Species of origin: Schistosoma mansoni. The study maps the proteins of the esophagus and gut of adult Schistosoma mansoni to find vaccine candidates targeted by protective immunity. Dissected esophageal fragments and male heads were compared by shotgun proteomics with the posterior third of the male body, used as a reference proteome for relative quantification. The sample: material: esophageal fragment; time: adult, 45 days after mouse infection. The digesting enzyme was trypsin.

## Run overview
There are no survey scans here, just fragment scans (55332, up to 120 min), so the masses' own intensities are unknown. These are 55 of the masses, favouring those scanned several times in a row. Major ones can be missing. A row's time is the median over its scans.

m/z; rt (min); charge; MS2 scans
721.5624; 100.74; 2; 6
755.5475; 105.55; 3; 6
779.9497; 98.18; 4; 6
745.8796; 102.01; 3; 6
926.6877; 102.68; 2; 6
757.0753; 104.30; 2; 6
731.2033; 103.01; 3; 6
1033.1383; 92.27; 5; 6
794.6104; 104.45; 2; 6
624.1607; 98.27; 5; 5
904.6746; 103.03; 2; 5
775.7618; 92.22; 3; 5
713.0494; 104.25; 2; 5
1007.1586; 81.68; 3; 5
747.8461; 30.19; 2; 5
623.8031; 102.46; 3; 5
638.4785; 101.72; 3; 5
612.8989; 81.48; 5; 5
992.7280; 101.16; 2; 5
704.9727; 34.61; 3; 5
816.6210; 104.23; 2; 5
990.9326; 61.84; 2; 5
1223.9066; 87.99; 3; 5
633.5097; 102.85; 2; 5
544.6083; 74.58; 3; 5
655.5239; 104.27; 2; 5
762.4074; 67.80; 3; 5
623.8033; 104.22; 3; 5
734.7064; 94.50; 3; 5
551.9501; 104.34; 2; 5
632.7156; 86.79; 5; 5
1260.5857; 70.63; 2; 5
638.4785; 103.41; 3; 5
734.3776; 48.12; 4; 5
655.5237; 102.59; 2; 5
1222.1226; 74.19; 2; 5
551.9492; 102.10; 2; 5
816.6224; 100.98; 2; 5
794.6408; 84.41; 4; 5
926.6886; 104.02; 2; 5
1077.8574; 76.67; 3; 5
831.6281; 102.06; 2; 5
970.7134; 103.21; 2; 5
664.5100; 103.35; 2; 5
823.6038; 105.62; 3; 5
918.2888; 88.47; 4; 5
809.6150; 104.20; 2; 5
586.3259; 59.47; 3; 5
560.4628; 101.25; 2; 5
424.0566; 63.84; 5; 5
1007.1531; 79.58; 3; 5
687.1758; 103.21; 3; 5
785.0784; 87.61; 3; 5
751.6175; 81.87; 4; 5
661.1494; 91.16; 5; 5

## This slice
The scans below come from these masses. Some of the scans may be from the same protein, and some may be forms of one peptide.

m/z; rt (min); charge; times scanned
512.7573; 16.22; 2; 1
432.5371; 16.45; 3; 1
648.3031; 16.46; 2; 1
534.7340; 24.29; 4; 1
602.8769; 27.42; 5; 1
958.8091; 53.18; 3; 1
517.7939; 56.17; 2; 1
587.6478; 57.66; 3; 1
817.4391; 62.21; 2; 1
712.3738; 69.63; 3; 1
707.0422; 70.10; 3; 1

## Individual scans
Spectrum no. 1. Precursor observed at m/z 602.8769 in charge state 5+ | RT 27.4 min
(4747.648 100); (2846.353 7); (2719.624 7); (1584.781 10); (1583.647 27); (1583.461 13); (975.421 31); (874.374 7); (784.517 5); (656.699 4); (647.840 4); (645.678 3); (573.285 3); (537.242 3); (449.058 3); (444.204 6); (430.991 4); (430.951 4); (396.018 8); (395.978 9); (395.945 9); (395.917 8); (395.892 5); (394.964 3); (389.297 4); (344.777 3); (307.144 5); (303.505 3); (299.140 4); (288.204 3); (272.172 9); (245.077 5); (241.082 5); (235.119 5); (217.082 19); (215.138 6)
Best hit: TDDPENRDSEKVPHSNTITDDSIHC[Carbamidomethyl]K
Est. probability: 60%
Peak annotations: 217.082 b2, 307.144 y2, 444.204 y3, 874.374 y7, 975.421 y8

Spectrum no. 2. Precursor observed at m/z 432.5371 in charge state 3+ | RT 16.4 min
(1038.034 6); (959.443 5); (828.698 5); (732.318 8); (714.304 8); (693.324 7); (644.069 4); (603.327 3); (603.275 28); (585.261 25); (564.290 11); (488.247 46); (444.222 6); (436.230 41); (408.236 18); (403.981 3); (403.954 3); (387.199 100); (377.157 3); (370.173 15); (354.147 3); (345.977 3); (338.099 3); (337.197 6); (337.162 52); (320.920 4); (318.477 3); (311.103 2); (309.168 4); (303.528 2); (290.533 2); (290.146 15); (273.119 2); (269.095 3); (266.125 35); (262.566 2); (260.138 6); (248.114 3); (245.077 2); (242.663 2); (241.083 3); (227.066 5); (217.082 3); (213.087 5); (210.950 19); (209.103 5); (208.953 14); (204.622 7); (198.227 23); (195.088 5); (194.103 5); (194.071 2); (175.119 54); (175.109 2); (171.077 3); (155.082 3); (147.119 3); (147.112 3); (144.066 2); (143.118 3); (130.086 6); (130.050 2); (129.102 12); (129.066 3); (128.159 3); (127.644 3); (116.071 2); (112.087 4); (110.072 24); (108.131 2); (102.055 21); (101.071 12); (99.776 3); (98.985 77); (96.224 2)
Best hit: AGHAVQEDTPDR
Est. probability: 99%
Peak annotations: 101.071 a2, 102.055 E immonium, 110.072 H immonium, 112.087 R-NH3 immonium, 129.066 b2, 175.119 y1, 194.103 y3++, 195.088 GH internal, 209.103 HA internal, 213.087 PD internal, 217.082 DT internal, 227.066 ED-H2O internal, 245.077 ED internal, 248.114 b3-H2O, 266.125 b3, 273.119 y2-NH3, 290.146 y2, 309.168 a4, 337.162 b4, 370.173 y3-NH3, 387.199 y3, 408.236 a5, 436.230 b5, 488.247 y4, 564.290 b6, 585.261 y5-H2O, 603.275 y5, 714.304 y6-H2O, 732.318 y6, 959.443 y8

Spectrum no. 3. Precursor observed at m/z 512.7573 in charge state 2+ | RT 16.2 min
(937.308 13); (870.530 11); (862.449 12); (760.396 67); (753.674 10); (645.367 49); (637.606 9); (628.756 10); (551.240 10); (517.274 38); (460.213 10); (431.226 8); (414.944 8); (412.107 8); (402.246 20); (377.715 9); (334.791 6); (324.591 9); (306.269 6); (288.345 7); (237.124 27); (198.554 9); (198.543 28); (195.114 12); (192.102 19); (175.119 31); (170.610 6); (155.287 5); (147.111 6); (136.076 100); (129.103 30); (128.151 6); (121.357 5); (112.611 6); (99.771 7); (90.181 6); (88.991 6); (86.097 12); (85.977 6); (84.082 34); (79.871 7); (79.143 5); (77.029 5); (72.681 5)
Best hit: YTDKDNIR
Est. probability: 99%
Peak annotations: 84.082 K-NH3 immonium, 86.097 L/I immonium, 136.076 Y immonium, 175.119 y1, 237.124 a2, 402.246 y3, 431.226 y7++, 517.274 y4, 645.367 y5, 760.396 y6

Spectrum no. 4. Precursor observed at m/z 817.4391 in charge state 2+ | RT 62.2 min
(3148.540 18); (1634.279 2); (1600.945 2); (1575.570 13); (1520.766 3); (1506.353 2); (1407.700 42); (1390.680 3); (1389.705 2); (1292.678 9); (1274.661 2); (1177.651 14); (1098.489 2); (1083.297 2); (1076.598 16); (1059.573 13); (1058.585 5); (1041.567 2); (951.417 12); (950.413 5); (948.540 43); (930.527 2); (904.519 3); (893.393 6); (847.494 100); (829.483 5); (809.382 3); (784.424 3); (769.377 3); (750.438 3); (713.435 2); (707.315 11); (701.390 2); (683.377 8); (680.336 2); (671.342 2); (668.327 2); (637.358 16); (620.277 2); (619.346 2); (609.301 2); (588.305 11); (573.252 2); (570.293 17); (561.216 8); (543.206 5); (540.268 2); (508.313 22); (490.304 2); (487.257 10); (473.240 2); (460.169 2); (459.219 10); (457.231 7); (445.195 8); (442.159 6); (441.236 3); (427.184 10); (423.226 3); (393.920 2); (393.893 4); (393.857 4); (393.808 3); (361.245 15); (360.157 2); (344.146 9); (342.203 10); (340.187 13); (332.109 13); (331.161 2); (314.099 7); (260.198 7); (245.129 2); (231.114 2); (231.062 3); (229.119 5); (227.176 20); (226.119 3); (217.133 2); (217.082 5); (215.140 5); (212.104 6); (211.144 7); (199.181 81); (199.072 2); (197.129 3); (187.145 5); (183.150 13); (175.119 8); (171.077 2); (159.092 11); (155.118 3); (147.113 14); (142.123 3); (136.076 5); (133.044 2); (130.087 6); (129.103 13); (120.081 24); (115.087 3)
Best hit: LLDDTQTPIEFTIK
Est. probability: 99%
Peak annotations: 120.081 F immonium, 129.103 y1-H2O, 130.087 y1-NH3, 147.113 y1, 183.150 PI-CO internal, 187.145 TI-CO internal, 197.129 TI-H2O internal, 199.072 DT-H2O internal, 199.181 a2, 211.144 PI internal, 215.140 TI internal, 217.082 DT internal, 227.176 b2, 229.119 LD internal, 231.062 DD internal, 260.198 y2, 314.099 DDT-H2O internal, 331.161 TQT internal, 332.109 DDT internal, 340.187 PIE internal, 342.203 b3, 344.146 LDD internal, 361.245 y3, 441.236 TPIE internal, 445.195 LDDT internal, 457.231 b4, 460.169 DDTQ internal, 487.257 PIEF internal, 490.304 y4-H2O, 508.313 y4, 540.268 b5-H2O, 588.305 PIEFT internal, 619.346 y5-H2O, 637.358 y5, 668.327 b6-H2O, 701.390 PIEFTI internal, 750.438 y6, 769.377 b7-H2O, 829.483 y7-H2O, 847.494 y7, 930.527 y8-H2O, 948.540 y8, 1058.585 y9-H2O, 1059.573 y9-NH3, 1076.598 y9, 1177.651 y10, 1274.661 y11-H2O, 1292.678 y11, 1389.705 y12-H2O, 1390.680 y12-NH3, 1407.700 y12

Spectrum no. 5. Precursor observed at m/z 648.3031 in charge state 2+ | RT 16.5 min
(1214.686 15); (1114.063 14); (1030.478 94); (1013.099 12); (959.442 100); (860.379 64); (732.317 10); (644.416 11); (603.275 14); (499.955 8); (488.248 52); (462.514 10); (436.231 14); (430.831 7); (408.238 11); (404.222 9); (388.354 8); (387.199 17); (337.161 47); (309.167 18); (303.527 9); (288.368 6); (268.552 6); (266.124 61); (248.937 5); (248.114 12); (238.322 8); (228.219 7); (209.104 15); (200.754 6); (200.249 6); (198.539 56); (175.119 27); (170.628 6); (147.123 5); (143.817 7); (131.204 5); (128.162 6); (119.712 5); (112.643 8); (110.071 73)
Same neutral mass as scan 2, in a different charge state and at about the same time. Recurring here: scan 2's b4, b5, y1, y3, y4, y5, y6 and y8.
Best hit: AGHAVQEDTPDR
Est. probability: 99%
Peak annotations: 110.071 H immonium, 175.119 y1, 209.104 HA internal, 248.114 b3-H2O, 266.124 b3, 309.167 a4, 337.161 b4, 387.199 y3, 408.238 a5, 436.231 b5, 488.248 y4, 603.275 y5, 732.317 y6, 860.379 y7, 959.442 y8, 1030.478 y9

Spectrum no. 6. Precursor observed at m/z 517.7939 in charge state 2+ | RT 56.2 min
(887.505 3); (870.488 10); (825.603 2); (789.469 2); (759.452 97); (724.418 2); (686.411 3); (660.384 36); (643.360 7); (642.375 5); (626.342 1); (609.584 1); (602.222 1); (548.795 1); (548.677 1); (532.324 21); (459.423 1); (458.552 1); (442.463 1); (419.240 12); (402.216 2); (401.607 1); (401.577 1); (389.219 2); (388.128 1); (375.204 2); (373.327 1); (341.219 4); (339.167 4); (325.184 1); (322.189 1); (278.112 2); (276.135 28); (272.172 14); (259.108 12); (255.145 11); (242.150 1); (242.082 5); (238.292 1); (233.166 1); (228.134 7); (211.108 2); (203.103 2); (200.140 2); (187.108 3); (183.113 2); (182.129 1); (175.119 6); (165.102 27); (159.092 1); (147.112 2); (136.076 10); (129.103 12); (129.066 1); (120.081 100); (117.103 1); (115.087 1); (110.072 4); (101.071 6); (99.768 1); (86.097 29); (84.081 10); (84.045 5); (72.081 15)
Best hit: FQVQLFPR
Est. probability: 99%
Peak annotations: 72.081 V immonium, 84.045 Q-NH3 immonium, 86.097 L/I immonium, 101.071 Q immonium, 120.081 F immonium, 175.119 y1, 200.140 QV-CO internal, 228.134 QV internal, 242.150 QL internal, 255.145 y2-NH3, 259.108 b2-NH3, 272.172 y2, 276.135 b2, 341.219 VQL internal, 375.204 b3, 389.219 QLF internal, 402.216 y3-NH3, 419.240 y3, 532.324 y4, 643.360 y5-NH3, 660.384 y5, 759.452 y6, 870.488 y7-NH3, 887.505 y7

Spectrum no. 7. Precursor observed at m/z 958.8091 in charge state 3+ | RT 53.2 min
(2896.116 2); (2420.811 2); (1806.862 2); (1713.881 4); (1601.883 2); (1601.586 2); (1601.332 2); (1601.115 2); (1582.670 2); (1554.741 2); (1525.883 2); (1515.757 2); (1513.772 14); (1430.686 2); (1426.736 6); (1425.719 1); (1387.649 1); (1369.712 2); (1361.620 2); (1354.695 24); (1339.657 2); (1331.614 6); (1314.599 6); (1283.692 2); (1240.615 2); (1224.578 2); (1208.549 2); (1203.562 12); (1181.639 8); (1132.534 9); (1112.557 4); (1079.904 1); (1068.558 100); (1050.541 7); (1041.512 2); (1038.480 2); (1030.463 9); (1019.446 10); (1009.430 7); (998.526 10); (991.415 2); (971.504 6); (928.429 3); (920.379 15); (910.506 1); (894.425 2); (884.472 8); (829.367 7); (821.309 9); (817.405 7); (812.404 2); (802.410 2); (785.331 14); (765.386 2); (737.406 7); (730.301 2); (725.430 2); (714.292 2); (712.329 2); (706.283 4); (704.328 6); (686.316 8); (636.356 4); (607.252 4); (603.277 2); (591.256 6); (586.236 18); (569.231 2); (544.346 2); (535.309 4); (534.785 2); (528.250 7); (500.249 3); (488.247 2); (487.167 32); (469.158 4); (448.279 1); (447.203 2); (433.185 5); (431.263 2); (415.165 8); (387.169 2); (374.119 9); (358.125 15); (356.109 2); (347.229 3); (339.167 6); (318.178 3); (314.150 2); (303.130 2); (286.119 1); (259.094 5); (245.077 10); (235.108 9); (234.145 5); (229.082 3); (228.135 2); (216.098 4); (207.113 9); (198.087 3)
Best hit: FSSQSTGESIHSISGSTLPSFTTSTISK
Est. probability: 99%
Peak annotations: 207.113 a2, 234.145 y2, 235.108 b2, 303.130 SSQ internal, 347.229 y3, 448.279 y4, 534.785 y10++, 535.309 y5, 636.356 y6, 737.406 y7, 884.472 y8, 971.504 y9, 1050.541 y10-H2O, 1068.558 y10, 1181.639 y11, 1361.620 b13, 1369.712 y13, 1426.736 y14, 1513.772 y15, 1713.881 y17, 1806.862 b18

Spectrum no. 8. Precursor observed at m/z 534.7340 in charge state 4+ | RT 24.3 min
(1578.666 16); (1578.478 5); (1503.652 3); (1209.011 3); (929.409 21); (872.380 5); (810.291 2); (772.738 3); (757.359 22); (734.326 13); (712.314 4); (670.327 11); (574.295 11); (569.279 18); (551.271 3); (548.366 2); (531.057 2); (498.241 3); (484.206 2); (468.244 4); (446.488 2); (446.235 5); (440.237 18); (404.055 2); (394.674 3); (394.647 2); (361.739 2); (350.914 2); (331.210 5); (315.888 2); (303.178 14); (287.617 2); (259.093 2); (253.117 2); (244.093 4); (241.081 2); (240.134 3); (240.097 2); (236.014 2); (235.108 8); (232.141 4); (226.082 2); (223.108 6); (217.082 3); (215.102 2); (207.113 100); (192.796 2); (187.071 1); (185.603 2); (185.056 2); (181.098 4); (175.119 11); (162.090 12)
Best hit: SFEEKVDENEGDSTEHQR
Est. probability: 99%
Peak annotations: 175.119 y1, 187.071 EG internal, 207.113 a2, 215.102 VD internal, 226.082 EN-H2O internal, 235.108 b2, 241.081 EE-H2O internal, 244.093 EN internal, 259.093 EE internal, 303.178 y2, 440.237 y3, 551.271 y4-H2O, 569.279 y4, 670.327 y5, 757.359 y6, 872.380 y7, 929.409 y8
Likely also present: GDYC[Carbamidomethyl]QDVGR, 2+, precursor 535.22. Ions: 232.141 y2, 331.210 y3, 446.235 y4, 574.295 y5, 734.326 y6

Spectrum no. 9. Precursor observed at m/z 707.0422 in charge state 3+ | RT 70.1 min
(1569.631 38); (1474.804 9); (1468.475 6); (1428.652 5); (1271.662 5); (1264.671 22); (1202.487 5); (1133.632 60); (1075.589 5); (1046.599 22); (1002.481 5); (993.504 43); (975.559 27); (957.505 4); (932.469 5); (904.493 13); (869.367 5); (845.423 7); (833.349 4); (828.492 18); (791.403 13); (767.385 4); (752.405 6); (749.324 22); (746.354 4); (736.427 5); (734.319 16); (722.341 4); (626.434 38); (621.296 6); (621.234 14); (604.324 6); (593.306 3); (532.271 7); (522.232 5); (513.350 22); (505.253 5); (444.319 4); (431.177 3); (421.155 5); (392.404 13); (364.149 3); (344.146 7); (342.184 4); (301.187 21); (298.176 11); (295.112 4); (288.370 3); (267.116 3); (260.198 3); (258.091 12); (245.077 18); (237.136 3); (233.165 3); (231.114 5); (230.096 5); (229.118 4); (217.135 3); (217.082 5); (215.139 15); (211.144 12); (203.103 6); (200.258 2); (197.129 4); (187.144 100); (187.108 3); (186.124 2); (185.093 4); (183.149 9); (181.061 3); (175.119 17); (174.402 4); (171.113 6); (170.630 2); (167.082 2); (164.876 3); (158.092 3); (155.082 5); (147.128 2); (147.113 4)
Best hit: TLDEVSPLMSAFSDIPIKR
Est. probability: 99%
Peak annotations: 158.092 y1-NH3, 167.082 SP-H2O internal, 175.119 y1, 183.149 PL-CO internal, 185.093 SP internal, 187.108 VS internal, 187.144 a2, 197.129 b2-H2O, 211.144 PL internal, 215.139 b2, 229.118 LD internal, 245.077 DE internal, 298.176 SPL internal, 342.184 PLM internal, 344.146 DEV internal, 431.177 DEVS internal, 513.350 y4, 626.434 y5, 828.492 y7, 975.559 y8, 1046.599 y9, 1133.632 y10, 1264.671 y11, 1474.804 y13
Likely also present: SETEFHDINEIIHLGDIIGC[Carbamidomethyl]SGSPGK, 4+, precursor 707.09. Ions: 147.113 y1, 217.082 b2, 301.187 y3, 532.271 y6, 749.324 y8, 1202.487 b10

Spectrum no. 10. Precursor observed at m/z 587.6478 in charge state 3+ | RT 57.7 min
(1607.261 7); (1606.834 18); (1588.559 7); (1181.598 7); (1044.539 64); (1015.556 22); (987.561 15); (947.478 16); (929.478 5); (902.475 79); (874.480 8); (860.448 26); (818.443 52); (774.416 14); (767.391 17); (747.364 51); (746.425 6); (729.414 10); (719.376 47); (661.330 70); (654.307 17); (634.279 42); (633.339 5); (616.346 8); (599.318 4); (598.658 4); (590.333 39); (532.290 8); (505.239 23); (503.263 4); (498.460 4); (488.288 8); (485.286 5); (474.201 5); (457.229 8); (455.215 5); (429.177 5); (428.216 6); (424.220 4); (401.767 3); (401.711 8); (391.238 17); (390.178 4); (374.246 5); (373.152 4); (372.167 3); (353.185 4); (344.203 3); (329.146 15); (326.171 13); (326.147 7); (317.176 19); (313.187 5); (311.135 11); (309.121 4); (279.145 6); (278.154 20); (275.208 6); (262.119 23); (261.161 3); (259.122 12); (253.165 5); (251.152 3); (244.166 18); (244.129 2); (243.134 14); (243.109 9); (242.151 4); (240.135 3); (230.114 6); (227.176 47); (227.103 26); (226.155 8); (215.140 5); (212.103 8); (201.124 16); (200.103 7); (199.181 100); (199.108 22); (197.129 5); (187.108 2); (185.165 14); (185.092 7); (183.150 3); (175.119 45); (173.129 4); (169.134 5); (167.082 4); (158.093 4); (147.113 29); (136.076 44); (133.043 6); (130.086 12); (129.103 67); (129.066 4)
Best hit: IIFNQTPEVEAQIMK
Est. probability: 99%
Peak annotations: 129.103 y1-H2O, 130.086 y1-NH3, 147.113 y1, 199.181 a2, 227.176 b2, 278.154 y2, 311.135 EAQ-H2O internal, 313.187 AQI internal, 326.171 PEV internal, 329.146 EAQ internal, 374.246 b3, 390.178 FNQ internal, 391.238 y3, 428.216 VEAQ internal, 455.215 PEVE internal, 488.288 b4, 503.263 IFNQ internal, 590.333 y5, 599.318 b5-NH3, 616.346 b5, 654.307 PEVEAQ internal, 719.376 y6, 818.443 y7, 929.478 y8-H2O, 1044.539 y9

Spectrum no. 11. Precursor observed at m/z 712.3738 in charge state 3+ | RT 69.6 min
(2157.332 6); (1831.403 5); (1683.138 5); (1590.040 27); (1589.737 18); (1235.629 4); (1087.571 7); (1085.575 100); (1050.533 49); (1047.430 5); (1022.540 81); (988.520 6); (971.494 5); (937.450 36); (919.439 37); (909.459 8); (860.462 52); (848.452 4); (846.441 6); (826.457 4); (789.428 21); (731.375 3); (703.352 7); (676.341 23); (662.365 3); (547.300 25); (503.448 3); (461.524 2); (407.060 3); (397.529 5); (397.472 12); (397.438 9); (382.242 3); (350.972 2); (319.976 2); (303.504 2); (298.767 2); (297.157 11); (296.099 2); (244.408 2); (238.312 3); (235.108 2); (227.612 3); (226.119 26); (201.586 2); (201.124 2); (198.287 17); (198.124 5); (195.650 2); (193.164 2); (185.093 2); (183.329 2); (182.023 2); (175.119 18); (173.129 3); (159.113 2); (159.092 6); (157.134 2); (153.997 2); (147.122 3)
Best hit: SRPQSFFSLPQAIEWSVR
Est. probability: 99%
Peak annotations: 159.092 W immonium, 173.129 SL-CO internal, 175.119 y1, 198.124 PQ-CO internal, 201.124 SL internal, 226.119 PQ internal, 235.108 SF internal, 297.157 PQA internal, 547.300 y4, 676.341 y5, 703.352 b6, 789.428 y6, 860.462 y7, 909.459 a8, 919.439 b8-H2O, 937.450 b8, 971.494 y8-NH3, 988.520 y8, 1022.540 a9, 1050.533 b9, 1085.575 y9

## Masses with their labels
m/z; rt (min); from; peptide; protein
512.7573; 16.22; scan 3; YTDKDNIR; FERM domain-containing protein (A0A5K4F9X8)
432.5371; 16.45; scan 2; AGHAVQEDTPDR; Protein phosphatase methylesterase 1 (A0A3Q0KVG9)
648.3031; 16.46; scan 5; AGHAVQEDTPDR; Protein phosphatase methylesterase 1 (A0A3Q0KVG9)
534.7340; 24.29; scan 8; SFEEKVDENEGDSTEHQR; Sh3 domain-binding glutamic acid-rich-like protein (G4VTS1)
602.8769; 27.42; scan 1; TDDPENRDSEKVPHSNTITDDSIHC[Carbamidomethyl]K (uncertain); FERM domain-containing protein (A0A5K4F9X8), if the peptide is right
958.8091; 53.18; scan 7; FSSQSTGESIHSISGSTLPSFTTSTISK; Protein phosphatase methylesterase 1 (A0A3Q0KVG9)
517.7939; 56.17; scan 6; FQVQLFPR; Protein phosphatase methylesterase 1 (A0A3Q0KVG9)
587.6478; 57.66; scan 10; IIFNQTPEVEAQIMK; FERM domain-containing protein (A0A5K4F9X8)
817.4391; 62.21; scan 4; LLDDTQTPIEFTIK; FERM domain-containing protein (A0A5K4F9X8)
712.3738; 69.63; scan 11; SRPQSFFSLPQAIEWSVR; Protein phosphatase methylesterase 1 (A0A3Q0KVG9)
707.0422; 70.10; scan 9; TLDEVSPLMSAFSDIPIKR; a variant or close relative of FERM domain-containing protein (A0A5K4F9X8)

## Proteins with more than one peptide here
- Scans 2, 5, 6, 7 and 11: 4 peptides of Protein phosphatase methylesterase 1 (A0A3Q0KVG9). These scans cover residues 182-199, 319-346 and 414-433 of its 454 residues.
- Scans 3, 4, 9 and 10: 4 peptides of FERM domain-containing protein (A0A5K4F9X8) or of its close relatives. Scan 1 may belong here too.